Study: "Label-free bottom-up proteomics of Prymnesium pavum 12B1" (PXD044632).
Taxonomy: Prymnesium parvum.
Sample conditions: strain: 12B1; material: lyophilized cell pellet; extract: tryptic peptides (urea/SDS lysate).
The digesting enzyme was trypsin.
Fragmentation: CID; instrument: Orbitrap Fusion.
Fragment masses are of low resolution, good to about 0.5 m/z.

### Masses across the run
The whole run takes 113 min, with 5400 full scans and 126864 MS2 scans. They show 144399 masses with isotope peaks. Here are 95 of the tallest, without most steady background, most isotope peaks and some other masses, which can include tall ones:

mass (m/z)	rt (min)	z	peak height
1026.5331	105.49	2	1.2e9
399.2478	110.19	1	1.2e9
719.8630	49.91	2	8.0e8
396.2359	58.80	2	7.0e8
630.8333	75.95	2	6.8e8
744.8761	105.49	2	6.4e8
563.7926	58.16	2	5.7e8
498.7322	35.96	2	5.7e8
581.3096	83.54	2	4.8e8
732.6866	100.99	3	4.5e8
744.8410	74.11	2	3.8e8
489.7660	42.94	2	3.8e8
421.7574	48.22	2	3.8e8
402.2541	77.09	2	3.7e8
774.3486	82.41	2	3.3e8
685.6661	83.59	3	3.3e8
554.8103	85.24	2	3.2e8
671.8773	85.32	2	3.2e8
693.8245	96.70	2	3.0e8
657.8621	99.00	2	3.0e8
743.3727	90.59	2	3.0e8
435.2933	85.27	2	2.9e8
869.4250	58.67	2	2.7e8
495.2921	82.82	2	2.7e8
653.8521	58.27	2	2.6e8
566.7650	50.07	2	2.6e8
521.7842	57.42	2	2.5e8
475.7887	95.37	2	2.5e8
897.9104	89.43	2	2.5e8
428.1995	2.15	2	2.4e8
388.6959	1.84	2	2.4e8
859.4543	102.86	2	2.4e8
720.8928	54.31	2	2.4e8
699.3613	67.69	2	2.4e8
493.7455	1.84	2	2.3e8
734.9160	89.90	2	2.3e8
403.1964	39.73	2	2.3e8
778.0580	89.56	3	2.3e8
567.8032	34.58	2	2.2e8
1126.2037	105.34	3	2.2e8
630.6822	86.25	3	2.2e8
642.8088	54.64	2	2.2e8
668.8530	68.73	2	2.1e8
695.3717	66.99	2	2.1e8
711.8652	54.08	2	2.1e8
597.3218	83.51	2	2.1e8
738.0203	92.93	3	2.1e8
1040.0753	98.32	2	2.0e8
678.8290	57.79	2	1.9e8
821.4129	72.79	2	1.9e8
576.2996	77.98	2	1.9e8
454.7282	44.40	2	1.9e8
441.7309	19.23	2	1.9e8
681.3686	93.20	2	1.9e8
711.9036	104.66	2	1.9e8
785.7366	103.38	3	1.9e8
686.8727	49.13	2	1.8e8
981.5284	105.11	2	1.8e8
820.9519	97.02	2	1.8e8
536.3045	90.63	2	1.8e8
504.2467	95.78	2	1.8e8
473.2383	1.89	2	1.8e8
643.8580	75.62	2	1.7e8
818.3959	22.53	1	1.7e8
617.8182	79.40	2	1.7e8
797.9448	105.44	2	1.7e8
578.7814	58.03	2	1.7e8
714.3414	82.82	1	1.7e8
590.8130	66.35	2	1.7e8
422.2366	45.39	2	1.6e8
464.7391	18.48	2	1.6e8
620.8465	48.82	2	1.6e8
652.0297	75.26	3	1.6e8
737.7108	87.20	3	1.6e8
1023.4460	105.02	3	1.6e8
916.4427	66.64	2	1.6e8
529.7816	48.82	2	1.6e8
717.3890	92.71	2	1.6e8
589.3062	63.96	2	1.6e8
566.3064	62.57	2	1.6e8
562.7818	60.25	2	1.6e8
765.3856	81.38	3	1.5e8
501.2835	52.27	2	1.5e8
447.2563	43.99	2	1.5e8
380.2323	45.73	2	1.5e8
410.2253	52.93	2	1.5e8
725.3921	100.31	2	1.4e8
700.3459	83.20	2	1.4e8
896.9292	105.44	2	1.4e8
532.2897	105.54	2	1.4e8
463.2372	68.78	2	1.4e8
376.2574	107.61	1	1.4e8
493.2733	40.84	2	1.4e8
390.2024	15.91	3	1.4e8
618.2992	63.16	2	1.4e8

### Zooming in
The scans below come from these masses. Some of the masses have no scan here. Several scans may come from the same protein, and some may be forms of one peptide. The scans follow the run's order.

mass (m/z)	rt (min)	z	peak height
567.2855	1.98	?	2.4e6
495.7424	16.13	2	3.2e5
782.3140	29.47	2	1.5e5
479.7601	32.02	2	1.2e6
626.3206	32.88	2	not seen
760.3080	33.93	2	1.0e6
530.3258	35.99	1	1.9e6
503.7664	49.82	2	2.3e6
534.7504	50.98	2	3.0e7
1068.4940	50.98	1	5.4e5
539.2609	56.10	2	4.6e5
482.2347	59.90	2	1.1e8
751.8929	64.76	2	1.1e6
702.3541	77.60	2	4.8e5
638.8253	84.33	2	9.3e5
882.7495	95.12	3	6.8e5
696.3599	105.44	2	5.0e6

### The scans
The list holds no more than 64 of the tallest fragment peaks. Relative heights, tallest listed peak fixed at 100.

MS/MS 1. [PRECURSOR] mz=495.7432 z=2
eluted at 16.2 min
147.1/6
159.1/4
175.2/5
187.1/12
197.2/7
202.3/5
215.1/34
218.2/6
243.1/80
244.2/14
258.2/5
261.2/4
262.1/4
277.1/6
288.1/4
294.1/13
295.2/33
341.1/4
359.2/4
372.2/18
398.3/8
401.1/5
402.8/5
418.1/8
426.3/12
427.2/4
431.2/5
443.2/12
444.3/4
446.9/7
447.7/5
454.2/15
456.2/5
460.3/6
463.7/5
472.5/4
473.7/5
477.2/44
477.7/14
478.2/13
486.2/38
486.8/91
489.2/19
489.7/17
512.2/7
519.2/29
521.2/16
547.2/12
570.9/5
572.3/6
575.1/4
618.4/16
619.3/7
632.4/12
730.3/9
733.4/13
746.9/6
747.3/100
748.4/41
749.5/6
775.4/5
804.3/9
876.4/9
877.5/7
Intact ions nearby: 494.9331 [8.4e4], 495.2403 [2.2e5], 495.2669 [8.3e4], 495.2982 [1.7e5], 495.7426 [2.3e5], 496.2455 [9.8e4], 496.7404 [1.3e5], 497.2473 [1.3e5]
Suggested sequence: GEATIEQSR
Confidence: very high, 99%
From: Thiaminase-2/PQQC domain-containing protein (AB1Y20_007255, A0AB34IX39)
Assignments:
a2: 159.1
y1: 175.2
b2: 187.1
b3: 258.2
y2: 262.1
b4-H2O: 341.1
b4: 359.2
y3-H2O: 372.2
b5-H2O: 454.2
p-H2O^2: 486.8
y4: 519.2
y5: 632.4
y6: 733.4
y7: 804.3

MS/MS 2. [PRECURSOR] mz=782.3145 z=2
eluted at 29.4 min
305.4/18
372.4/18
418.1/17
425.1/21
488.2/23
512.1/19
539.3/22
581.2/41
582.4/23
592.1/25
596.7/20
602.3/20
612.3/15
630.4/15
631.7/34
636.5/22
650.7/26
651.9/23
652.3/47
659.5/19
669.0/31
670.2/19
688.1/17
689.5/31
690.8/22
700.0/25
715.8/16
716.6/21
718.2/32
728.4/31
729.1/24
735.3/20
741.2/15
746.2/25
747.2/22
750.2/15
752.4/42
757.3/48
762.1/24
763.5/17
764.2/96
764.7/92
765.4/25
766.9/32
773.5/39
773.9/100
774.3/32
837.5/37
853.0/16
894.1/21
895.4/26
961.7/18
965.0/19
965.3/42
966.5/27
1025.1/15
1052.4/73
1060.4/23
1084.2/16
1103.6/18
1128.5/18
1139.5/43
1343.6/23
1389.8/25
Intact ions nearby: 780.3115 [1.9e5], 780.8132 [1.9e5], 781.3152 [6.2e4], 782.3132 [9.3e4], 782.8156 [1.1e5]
Suggested sequence: [Acetyl]-MNHSSAGGGMSSNER
Confidence: very high, 98%
From: Exoribonuclease phosphorolytic domain-containing protein (AB1Y20_008800, A0AB34JM34)
Assignments:
y3: 418.1
b3: 425.1
y4-NH3: 488.2
b4: 512.1
b5-H2O: 581.2
y5: 592.1
b6-H2O: 652.3
p-H2O^2: 773.5
p-NH3^2: 774.3
y8: 837.5
y10: 965.3
y10 M+1: 966.5
y11: 1052.4
b12-H2O: 1128.5
y12: 1139.5

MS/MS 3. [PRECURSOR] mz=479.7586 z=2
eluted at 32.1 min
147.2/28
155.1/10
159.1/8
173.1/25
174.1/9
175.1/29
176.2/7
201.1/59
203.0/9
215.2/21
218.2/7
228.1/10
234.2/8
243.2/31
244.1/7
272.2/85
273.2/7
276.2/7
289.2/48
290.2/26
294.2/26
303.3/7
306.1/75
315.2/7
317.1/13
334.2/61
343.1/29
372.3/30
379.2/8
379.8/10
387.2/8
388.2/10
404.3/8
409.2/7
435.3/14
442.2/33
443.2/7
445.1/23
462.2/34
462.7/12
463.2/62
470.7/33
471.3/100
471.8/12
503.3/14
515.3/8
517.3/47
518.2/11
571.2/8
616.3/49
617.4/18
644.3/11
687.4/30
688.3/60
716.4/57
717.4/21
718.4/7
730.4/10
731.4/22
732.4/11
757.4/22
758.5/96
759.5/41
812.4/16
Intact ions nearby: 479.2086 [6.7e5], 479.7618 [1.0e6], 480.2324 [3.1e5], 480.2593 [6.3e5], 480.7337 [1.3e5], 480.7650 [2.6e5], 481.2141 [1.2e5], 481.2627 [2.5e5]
Suggested sequence: AEAAVEQLK
Confidence: moderate, 65%
From: THIF-type NAD/FAD binding fold domain-containing protein (AB1Y20_018423, A0AB34JNC1), if the peptide is right
Assignments:
y1: 147.2
a2: 173.1
b2: 201.1
b3: 272.2
a4: 315.2
b4: 343.1
y7^2: 379.8
y3: 388.2
b5: 442.2
b5 M+1: 443.2
p-H2O^2: 470.7
y4: 517.3
y4 M+1: 518.2
b6: 571.2
y5: 616.3
y5 M+1: 617.4
y6: 687.4
y7: 758.5
y7 M+1: 759.5
b8: 812.4

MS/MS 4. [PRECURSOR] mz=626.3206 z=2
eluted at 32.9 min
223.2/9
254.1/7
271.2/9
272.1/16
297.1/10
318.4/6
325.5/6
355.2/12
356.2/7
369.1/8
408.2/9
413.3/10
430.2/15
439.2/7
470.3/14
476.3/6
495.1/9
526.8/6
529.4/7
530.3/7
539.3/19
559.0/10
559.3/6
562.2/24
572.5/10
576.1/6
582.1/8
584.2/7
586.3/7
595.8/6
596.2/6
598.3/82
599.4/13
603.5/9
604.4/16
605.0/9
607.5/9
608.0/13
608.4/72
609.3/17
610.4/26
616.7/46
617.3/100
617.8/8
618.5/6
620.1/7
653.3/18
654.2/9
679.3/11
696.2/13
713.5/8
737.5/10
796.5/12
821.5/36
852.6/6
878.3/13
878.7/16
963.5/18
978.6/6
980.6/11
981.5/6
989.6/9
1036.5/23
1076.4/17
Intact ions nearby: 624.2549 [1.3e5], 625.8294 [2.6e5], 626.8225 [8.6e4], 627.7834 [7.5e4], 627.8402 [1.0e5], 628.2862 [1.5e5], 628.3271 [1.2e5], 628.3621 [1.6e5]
Suggested sequence: QAAANGEAPAVPR
Confidence: very high, 99%
From: KIF-binding protein (AB1Y20_023336, A0AB34JDP7)
Assignments:
b3: 271.2
y2: 272.1
b5-NH3: 439.2
b6-H2O: 495.1
y11^2: 526.8
y5: 539.3
y12^2: 562.2
y6: 610.4
p-H2O^2: 617.3
b8: 713.5
y8: 796.5
b11-NH3 or y10-H2O: 963.5
b11: 980.6

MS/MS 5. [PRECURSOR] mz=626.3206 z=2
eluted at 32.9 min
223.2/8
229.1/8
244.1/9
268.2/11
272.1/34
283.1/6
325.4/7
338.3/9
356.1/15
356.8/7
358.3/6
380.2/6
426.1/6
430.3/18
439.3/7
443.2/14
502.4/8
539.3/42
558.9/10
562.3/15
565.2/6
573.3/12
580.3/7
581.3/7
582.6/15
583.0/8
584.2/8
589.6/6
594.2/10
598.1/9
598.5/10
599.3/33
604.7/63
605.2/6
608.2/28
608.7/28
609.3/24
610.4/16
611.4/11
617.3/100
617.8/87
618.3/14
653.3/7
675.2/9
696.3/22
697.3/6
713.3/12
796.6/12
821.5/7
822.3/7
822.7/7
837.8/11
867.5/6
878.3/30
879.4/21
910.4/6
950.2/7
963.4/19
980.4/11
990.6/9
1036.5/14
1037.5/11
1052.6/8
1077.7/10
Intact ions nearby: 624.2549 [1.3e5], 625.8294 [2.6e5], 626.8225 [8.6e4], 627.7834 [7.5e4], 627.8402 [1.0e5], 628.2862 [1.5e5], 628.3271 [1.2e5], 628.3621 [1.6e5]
The same precursor as scan 4 and at about the same time. Shared peaks include scan 4's b8, b11, y2, y5 and y12^2.
Suggested sequence: QAAANGEAPAVPR
Confidence: very high, 99%
From: KIF-binding protein (AB1Y20_023336, A0AB34JDP7)
Assignments:
y2: 272.1
y5: 539.3
y12^2: 562.3
p-H2O^2: 617.3
b8-NH3: 696.3
b8-NH3 M+1: 697.3
b8: 713.3
y9: 910.4
b11-NH3: 963.4
b11: 980.4
y11: 1052.6

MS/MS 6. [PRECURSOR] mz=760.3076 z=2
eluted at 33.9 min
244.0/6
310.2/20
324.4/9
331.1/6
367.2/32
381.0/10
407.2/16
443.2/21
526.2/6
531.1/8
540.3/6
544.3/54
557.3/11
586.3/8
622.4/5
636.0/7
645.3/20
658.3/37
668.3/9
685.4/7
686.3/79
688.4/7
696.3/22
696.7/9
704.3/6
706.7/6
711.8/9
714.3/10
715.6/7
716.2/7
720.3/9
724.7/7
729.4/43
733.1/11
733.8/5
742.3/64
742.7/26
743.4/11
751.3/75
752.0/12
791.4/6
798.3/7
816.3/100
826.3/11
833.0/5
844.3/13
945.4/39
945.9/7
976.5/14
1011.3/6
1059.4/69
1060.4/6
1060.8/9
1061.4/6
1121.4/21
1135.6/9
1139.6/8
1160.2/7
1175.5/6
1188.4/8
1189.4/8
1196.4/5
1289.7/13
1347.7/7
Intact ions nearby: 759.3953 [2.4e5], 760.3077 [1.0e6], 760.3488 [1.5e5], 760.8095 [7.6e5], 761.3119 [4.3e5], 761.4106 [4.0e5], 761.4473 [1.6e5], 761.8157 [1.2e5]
Suggested sequence: unidentified

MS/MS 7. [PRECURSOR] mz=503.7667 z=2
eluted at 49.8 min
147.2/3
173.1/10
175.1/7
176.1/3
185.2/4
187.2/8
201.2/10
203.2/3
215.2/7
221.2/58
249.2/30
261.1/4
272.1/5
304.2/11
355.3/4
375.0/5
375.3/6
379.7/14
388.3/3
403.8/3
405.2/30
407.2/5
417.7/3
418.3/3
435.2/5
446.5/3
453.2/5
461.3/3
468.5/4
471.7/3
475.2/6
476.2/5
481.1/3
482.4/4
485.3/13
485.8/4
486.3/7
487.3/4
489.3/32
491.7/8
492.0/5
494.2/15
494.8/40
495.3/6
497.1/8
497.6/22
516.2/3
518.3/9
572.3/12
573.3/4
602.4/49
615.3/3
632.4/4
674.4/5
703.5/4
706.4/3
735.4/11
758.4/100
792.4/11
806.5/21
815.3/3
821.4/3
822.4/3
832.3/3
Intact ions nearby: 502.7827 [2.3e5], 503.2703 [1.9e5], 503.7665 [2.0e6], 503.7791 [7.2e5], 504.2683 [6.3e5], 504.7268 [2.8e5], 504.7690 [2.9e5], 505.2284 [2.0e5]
Suggested sequence: EFKLNAER
Confidence: high, 95%
From: Uncharacterized protein (AB1Y20_014271, A0AB34IFR5)
Assignments:
y1: 175.1
a2: 249.2
y2: 304.2
y3: 375.3
b3-NH3: 388.3
b3: 405.2
y4: 489.3
p-H2O^2: 494.8
b4: 518.3
y5: 602.4
b5-NH3: 615.3
b5: 632.4
b6: 703.5
b7-NH3: 815.3

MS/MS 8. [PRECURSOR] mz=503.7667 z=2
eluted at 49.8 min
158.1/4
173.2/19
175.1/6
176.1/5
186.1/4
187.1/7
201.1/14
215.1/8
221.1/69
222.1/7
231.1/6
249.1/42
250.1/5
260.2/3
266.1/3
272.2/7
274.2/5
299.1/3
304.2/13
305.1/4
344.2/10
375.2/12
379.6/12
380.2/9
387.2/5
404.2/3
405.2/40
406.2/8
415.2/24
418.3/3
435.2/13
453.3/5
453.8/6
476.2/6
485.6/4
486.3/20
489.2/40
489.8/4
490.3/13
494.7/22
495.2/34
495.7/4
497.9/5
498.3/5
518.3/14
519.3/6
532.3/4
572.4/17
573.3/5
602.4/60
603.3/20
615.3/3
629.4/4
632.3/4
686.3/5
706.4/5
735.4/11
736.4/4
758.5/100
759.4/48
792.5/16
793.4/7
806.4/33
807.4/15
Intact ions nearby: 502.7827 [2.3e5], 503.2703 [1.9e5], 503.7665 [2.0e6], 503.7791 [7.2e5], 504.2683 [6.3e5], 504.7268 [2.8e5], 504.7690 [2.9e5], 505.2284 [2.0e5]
The same precursor as scan 7 and at about the same time. Recurring here: scan 7's b3, b4, b5, y1, y2, y3, y4 and y5.
Suggested sequence: EFKLNAER
Confidence: very high, 98%
From: Uncharacterized protein (AB1Y20_014271, A0AB34IFR5)
Assignments:
y1-NH3: 158.1
y1: 175.1
a2: 249.1
y2: 304.2
y3: 375.2
b3-H2O: 387.2
b3: 405.2
b3 M+1: 406.2
y4: 489.2
p-H2O^2: 495.2
b4: 518.3
b4 M+1: 519.3
y5: 602.4
y5 M+1: 603.3
b5-NH3: 615.3
b5: 632.3
b6-NH3: 686.3

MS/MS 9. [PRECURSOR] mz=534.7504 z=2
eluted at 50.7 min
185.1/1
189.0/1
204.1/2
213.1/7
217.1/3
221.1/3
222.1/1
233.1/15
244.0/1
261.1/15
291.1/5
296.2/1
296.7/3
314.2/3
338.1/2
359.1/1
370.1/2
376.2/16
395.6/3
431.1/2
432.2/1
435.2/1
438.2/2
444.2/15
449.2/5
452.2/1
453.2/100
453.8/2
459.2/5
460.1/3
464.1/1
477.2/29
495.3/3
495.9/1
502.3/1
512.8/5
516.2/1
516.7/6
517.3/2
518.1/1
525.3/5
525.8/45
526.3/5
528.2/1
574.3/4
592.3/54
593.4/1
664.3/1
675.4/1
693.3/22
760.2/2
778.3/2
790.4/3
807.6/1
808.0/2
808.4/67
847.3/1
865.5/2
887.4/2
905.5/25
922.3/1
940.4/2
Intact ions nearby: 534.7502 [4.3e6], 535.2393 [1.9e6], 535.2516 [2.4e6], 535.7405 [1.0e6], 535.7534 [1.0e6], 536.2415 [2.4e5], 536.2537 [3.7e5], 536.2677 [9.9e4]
Suggested sequence: YPDTPGFSGK
Confidence: very high, 99%
From: Uncharacterized protein (AB1Y20_014271, A0AB34IFR5)
Assignments:
a2: 233.1
b2: 261.1
y3: 291.1
y6^2: 296.7
b3: 376.2
y9-H2O^2: 444.2
a4: 449.2
y9^2: 453.2
b4-H2O: 459.2
b4: 477.2
y5: 495.3
p-H2O^2: 525.8
y6: 592.3
y6 M+1: 593.4
y7: 693.3
b7: 778.3
y8-H2O: 790.4
y8: 808.4
b8: 865.5
y9: 905.5

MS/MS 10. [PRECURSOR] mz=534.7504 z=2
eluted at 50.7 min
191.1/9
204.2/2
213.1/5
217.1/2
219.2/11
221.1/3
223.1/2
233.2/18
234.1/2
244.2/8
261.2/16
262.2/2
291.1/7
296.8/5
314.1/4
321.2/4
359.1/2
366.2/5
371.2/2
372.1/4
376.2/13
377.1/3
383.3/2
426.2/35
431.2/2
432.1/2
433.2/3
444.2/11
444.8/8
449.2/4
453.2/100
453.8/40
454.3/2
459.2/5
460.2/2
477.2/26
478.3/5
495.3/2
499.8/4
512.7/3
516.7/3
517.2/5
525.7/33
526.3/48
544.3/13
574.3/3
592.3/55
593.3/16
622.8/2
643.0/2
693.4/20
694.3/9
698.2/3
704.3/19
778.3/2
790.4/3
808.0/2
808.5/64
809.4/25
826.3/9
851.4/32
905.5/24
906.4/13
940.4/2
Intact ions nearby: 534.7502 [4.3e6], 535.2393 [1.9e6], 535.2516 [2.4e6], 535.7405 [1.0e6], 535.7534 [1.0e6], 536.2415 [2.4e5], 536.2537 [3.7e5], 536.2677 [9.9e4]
Same precursor as scan 9 and at about the same time. Shared peaks include scan 9's y3, y5, y6, y6^2, y7, y8, y9 and y9^2.
Suggested sequence: YPDTPGFSGK
Confidence: very high, 99%
From: Uncharacterized protein (AB1Y20_014271, A0AB34IFR5)
Assignments:
y2: 204.2
a2: 233.2
b2: 261.2
y3: 291.1
y6^2: 296.8
b3: 376.2
b3 M+1: 377.1
y9-H2O^2: 444.2
a4: 449.2
y9^2: 453.2
b4-H2O: 459.2
b4: 477.2
y5: 495.3
p-H2O^2: 525.7
y6: 592.3
y6 M+1: 593.3
y7: 693.4
y7 M+1: 694.3
b7: 778.3
y8-H2O: 790.4
y8: 808.5
y8 M+1: 809.4
y9: 905.5
y9 M+1: 906.4

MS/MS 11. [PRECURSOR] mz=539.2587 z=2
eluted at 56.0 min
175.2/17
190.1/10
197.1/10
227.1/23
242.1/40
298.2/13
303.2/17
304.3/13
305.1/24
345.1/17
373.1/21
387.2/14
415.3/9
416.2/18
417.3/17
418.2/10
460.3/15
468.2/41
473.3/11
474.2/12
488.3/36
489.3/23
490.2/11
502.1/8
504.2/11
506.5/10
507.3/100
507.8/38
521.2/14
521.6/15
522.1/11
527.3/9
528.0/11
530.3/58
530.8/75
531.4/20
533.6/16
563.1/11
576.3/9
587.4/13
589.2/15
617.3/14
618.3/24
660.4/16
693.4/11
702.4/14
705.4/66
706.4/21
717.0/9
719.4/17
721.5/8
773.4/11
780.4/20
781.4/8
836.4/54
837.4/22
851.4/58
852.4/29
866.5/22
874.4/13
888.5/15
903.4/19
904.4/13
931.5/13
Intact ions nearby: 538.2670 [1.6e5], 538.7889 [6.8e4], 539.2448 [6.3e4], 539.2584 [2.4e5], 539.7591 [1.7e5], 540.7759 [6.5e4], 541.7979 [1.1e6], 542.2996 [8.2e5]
Suggested sequence: AAVMSEWQR
Confidence: very high, 99%
From: adenosine deaminase (AB1Y20_019026, A0AB34JTG5)
Assignments:
y1: 175.2
b3: 242.1
y2: 303.2
b4: 373.1
b5: 460.3
y7^2: 468.2
y3: 489.3
p-H2O^2: 530.3
b6: 589.2
y4: 618.3
y5: 705.4
y5 M+1: 706.4
y6: 836.4
y6 M+1: 837.4
b8: 903.4
b8 M+1: 904.4

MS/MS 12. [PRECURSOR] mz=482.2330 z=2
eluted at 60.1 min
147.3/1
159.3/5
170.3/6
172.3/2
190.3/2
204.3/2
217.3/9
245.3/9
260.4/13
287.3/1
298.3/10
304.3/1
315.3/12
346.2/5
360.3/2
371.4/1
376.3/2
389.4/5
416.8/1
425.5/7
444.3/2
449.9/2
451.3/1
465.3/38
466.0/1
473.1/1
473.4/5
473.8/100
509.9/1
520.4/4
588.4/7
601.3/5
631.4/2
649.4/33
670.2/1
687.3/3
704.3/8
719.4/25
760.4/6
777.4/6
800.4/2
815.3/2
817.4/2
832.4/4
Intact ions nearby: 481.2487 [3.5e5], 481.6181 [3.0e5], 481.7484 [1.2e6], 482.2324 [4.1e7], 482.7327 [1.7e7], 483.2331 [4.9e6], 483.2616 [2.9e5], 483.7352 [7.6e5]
Suggested sequence: WQEMEIK
Confidence: very high, 99%
From: Uncharacterized protein (AB1Y20_014271, A0AB34IFR5)
Assignments:
y2: 260.4
b2-NH3: 298.3
b2: 315.3
b3: 444.3
p-H2O^2: 473.4
y4: 520.4
y5: 649.4
b5-NH3: 687.3
b5: 704.3
y6-NH3: 760.4
y6: 777.4
b6: 817.4

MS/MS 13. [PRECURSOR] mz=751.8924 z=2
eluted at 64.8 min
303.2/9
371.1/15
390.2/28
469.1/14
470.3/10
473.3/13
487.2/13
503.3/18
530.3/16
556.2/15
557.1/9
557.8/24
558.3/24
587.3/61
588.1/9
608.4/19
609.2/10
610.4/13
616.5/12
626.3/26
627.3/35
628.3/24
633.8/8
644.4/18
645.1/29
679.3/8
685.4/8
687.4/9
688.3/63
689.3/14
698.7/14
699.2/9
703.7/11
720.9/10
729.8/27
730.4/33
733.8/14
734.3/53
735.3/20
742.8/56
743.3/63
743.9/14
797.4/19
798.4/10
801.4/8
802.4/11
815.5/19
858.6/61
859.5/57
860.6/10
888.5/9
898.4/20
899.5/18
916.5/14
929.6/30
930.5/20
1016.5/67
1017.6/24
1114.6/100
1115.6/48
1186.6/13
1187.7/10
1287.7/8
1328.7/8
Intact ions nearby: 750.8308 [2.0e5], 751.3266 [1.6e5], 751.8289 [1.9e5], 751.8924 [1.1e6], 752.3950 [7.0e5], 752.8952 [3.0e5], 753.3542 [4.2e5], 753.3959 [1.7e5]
Suggested sequence: TNTGLSAGLTGGGLQR
Confidence: very high, 99%
From: Uncharacterized protein (AB1Y20_008531, A0AB34ISQ4)
Assignments:
y2: 303.2
b5-H2O: 469.1
y4: 473.3
b5: 487.2
y5: 530.3
b6-H2O: 556.2
y6: 587.3
b7-H2O: 627.3
y14^2: 644.4
b7: 645.1
b8-NH3: 685.4
y7: 688.3
y7 M+1: 689.3
p-H2O^2: 743.3
b9-H2O: 797.4
y8: 801.4
b9: 815.5
y9: 858.6
b10-H2O: 898.4
b10: 916.5
y10: 929.6
y10 M+1: 930.5
y11: 1016.5
y11 M+1: 1017.6
y13: 1186.6
y13 M+1: 1187.7
y14: 1287.7
b15: 1328.7

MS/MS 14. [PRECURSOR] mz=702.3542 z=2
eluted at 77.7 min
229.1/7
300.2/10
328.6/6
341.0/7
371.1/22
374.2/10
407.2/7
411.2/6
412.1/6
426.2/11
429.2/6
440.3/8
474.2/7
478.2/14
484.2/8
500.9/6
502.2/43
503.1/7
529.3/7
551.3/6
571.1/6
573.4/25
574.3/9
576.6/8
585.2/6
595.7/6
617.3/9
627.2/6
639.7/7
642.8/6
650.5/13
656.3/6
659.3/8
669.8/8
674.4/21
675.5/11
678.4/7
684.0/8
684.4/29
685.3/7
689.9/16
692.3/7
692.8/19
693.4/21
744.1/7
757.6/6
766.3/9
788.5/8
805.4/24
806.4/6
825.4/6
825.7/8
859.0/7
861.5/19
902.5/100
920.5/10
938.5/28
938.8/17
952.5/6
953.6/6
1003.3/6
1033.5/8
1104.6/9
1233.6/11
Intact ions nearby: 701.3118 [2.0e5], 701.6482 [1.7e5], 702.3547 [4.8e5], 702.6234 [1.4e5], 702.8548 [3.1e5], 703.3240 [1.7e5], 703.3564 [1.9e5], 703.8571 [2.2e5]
Suggested sequence: AVEAMPLLTSDEK
Confidence: very high, 99%
From: Component of oligomeric Golgi complex 3 (AB1Y20_012935, A0AB34IJZ8)
Assignments:
b3: 300.2
b4: 371.1
y3-NH3: 374.2
a5: 474.2
y4: 478.2
b5-H2O: 484.2
b5: 502.2
b5 M+1: 503.1
y11^2: 617.3
a7: 684.4
y6: 692.3
p-H2O^2: 693.4
y7: 805.4
y7 M+1: 806.4
b8: 825.4
y8: 902.5
y9: 1033.5
y10: 1104.6
y11: 1233.6

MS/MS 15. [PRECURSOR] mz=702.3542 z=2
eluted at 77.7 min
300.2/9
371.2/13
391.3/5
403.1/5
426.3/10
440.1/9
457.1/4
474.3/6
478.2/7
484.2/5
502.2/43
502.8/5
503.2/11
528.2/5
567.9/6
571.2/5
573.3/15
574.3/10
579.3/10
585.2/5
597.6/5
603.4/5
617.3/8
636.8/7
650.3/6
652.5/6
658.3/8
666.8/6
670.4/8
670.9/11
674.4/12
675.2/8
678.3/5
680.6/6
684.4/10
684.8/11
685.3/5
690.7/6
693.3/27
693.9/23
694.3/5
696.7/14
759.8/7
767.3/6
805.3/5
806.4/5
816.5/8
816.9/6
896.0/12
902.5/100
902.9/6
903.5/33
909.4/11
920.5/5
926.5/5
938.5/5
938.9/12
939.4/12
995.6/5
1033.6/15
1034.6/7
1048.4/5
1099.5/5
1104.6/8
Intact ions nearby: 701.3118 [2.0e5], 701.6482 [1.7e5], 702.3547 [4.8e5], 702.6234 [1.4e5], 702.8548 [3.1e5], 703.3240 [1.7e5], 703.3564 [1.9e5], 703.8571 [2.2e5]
Same precursor as scan 14 and at about the same time. Shared peaks include scan 14's b3, b4, b5, y4, y8, y9, y10 and y11^2.
Suggested sequence: AVEAMPLLTSDEK
Confidence: very high, 99%
From: Component of oligomeric Golgi complex 3 (AB1Y20_012935, A0AB34IJZ8)
Assignments:
b3: 300.2
b4: 371.2
y3: 391.3
a5: 474.3
y4: 478.2
b5-H2O: 484.2
b5: 502.2
y5: 579.3
y11^2: 617.3
y12^2: 666.8
a7: 684.4
p-H2O^2: 693.3
y8: 902.5
b9: 926.5
b10-H2O: 995.6
y9: 1033.6
y9 M+1: 1034.6
y10: 1104.6

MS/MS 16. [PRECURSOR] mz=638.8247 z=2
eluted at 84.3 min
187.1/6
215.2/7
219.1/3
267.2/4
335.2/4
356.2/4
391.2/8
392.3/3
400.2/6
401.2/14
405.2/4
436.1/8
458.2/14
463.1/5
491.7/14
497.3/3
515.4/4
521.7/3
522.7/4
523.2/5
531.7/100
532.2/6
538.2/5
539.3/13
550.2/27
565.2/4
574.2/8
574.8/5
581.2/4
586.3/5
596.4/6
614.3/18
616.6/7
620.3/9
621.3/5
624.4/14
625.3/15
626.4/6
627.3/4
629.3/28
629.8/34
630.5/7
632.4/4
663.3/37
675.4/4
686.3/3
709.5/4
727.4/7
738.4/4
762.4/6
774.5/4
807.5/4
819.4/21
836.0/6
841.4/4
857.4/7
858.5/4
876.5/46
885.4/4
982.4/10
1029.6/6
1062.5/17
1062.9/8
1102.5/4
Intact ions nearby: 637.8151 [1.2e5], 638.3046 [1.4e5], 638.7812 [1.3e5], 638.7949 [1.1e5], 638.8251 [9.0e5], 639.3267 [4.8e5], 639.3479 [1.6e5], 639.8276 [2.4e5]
Suggested sequence: TLWGGVINTC[Carbamidomethyl]R
Confidence: very high, 99%
From: Autophagy-related protein 9 (AB1Y20_008658, A0AB34ITV7)
Assignments:
a2: 187.1
b2: 215.2
y2: 335.2
b3: 401.2
y3: 436.1
b4: 458.2
b5-H2O: 497.3
b5: 515.4
y9^2: 531.7
y4: 550.2
a6: 586.3
b6-H2O: 596.4
b6: 614.3
p-H2O^2: 629.8
y5: 663.3
b7: 727.4
y6: 762.4
y7: 819.4
b8: 841.4
y8: 876.5
y9: 1062.5
b10: 1102.5

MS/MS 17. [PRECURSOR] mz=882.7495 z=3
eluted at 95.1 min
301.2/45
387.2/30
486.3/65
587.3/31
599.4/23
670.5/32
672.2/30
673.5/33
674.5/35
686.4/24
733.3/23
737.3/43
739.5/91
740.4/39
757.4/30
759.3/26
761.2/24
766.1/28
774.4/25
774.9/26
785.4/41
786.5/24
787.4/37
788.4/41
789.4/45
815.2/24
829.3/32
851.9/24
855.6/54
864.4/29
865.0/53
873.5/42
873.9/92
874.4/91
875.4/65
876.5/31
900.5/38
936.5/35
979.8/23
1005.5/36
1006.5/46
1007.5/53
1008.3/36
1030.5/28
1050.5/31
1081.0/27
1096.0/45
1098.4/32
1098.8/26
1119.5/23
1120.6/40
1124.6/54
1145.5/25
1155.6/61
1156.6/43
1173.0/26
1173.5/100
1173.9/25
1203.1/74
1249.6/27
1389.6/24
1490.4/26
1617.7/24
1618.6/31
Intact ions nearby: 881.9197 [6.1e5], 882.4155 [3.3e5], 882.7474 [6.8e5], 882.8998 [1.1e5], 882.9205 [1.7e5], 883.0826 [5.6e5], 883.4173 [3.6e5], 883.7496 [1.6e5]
Suggested sequence: LQDVSQQMSHGFGDSEDDAIVVLR
Confidence: high, 95%
From: Component of oligomeric Golgi complex 3 (AB1Y20_012935, A0AB34IJZ8)
Assignments:
y3: 387.2
y4: 486.3
y5: 599.4
y6: 670.5
b14^2: 766.1
y7: 785.4
y7 M+1: 786.5
y15^2: 815.2
b16^2: 873.9
y8: 900.5
b20^2: 1081.0
y20^2: 1096.0
y21^2: 1145.5
y22^2: 1203.1
b15: 1617.7

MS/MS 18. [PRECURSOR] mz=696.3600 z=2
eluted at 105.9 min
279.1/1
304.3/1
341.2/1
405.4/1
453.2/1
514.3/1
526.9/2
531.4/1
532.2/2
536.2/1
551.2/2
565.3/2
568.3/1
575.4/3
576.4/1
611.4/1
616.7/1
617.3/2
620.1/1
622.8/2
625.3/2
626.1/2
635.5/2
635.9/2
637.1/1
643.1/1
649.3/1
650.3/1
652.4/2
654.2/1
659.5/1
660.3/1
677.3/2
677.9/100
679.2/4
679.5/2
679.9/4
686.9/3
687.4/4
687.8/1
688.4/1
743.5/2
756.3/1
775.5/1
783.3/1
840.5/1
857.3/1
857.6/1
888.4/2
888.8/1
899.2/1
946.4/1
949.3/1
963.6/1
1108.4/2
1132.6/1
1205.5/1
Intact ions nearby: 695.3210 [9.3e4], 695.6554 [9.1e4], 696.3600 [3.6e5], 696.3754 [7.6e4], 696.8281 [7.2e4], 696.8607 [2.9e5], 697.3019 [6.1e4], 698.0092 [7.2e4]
Suggested sequence: WPGYLSIAEDIK
Confidence: high, 90%
From: Uncharacterized protein (AB1Y20_014271, A0AB34IFR5)
Assignments:
y5: 575.4
y5 M+1: 576.4
y10: 1108.4

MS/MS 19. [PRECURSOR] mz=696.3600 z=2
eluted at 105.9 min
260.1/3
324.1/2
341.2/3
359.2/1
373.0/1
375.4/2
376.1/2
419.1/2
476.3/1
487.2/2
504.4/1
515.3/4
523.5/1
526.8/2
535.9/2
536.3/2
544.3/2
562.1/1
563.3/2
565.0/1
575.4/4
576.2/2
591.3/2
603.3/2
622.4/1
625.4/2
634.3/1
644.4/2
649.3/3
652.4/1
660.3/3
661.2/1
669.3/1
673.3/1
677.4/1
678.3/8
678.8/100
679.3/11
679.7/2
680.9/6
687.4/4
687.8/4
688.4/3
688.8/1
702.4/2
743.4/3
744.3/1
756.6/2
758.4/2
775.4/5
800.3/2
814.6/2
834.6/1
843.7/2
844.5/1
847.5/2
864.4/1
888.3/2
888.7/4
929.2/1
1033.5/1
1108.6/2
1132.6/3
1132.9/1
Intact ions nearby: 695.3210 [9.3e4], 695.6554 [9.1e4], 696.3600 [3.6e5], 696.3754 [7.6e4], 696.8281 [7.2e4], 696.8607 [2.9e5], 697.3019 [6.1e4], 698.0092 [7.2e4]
Suggested sequence: WPGYLSIAEDIK
Confidence: high, 90%
From: Uncharacterized protein (AB1Y20_014271, A0AB34IFR5)
Assignments:
y2: 260.1
b3: 341.2
y5: 575.4
y5 M+1: 576.2
y7: 775.4
b10: 1132.6

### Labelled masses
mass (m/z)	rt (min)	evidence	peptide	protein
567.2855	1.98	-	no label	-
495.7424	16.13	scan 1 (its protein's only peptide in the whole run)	GEATIEQSR	Thiaminase-2/PQQC domain-containing protein (A0AB34IX39) (rests on one peptide)
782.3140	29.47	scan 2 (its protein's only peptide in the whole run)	[Acetyl]-MNHSSAGGGMSSNER	Exoribonuclease phosphorolytic domain-containing protein (A0AB34JM34) (rests on one peptide)
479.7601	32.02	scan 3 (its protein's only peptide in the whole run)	AEAAVEQLK (uncertain)	THIF-type NAD/FAD binding fold domain-containing protein (A0AB34JNC1), if the peptide is right (rests on one peptide)
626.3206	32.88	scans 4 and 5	QAAANGEAPAVPR	KIF-binding protein (A0AB34JDP7)
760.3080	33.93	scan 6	no label	-
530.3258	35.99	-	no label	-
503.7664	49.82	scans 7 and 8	EFKLNAER	Uncharacterized protein (A0AB34IFR5)
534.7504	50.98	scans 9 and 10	YPDTPGFSGK	Uncharacterized protein (A0AB34IFR5)
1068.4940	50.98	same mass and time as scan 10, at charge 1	YPDTPGFSGK	Uncharacterized protein (A0AB34IFR5)
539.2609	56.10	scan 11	AAVMSEWQR	adenosine deaminase (A0AB34JTG5)
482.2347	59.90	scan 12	WQEMEIK	Uncharacterized protein (A0AB34IFR5)
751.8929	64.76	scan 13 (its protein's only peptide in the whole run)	TNTGLSAGLTGGGLQR	Uncharacterized protein (A0AB34ISQ4) (rests on one peptide)
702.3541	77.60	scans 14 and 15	AVEAMPLLTSDEK	Component of oligomeric Golgi complex 3 (A0AB34IJZ8)
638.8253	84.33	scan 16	TLWGGVINTC[Carbamidomethyl]R	Autophagy-related protein 9 (A0AB34ITV7)
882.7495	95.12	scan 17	LQDVSQQMSHGFGDSEDDAIVVLR	Component of oligomeric Golgi complex 3 (A0AB34IJZ8)
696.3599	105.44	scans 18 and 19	WPGYLSIAEDIK	Uncharacterized protein (A0AB34IFR5)

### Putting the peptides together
- Scans 7, 8, 9, 10, 12, 18 and 19: 4 peptides of Uncharacterized protein (AB1Y20_014271, A0AB34IFR5). These scans cover residues 59-65, 86-97 and 151-168 of its 243 residues.
- Scans 14, 15 and 17: 2 peptides of Component of oligomeric Golgi complex 3 (AB1Y20_012935, A0AB34IJZ8). These scans cover residues 66-89 and 105-117 of its 235 residues.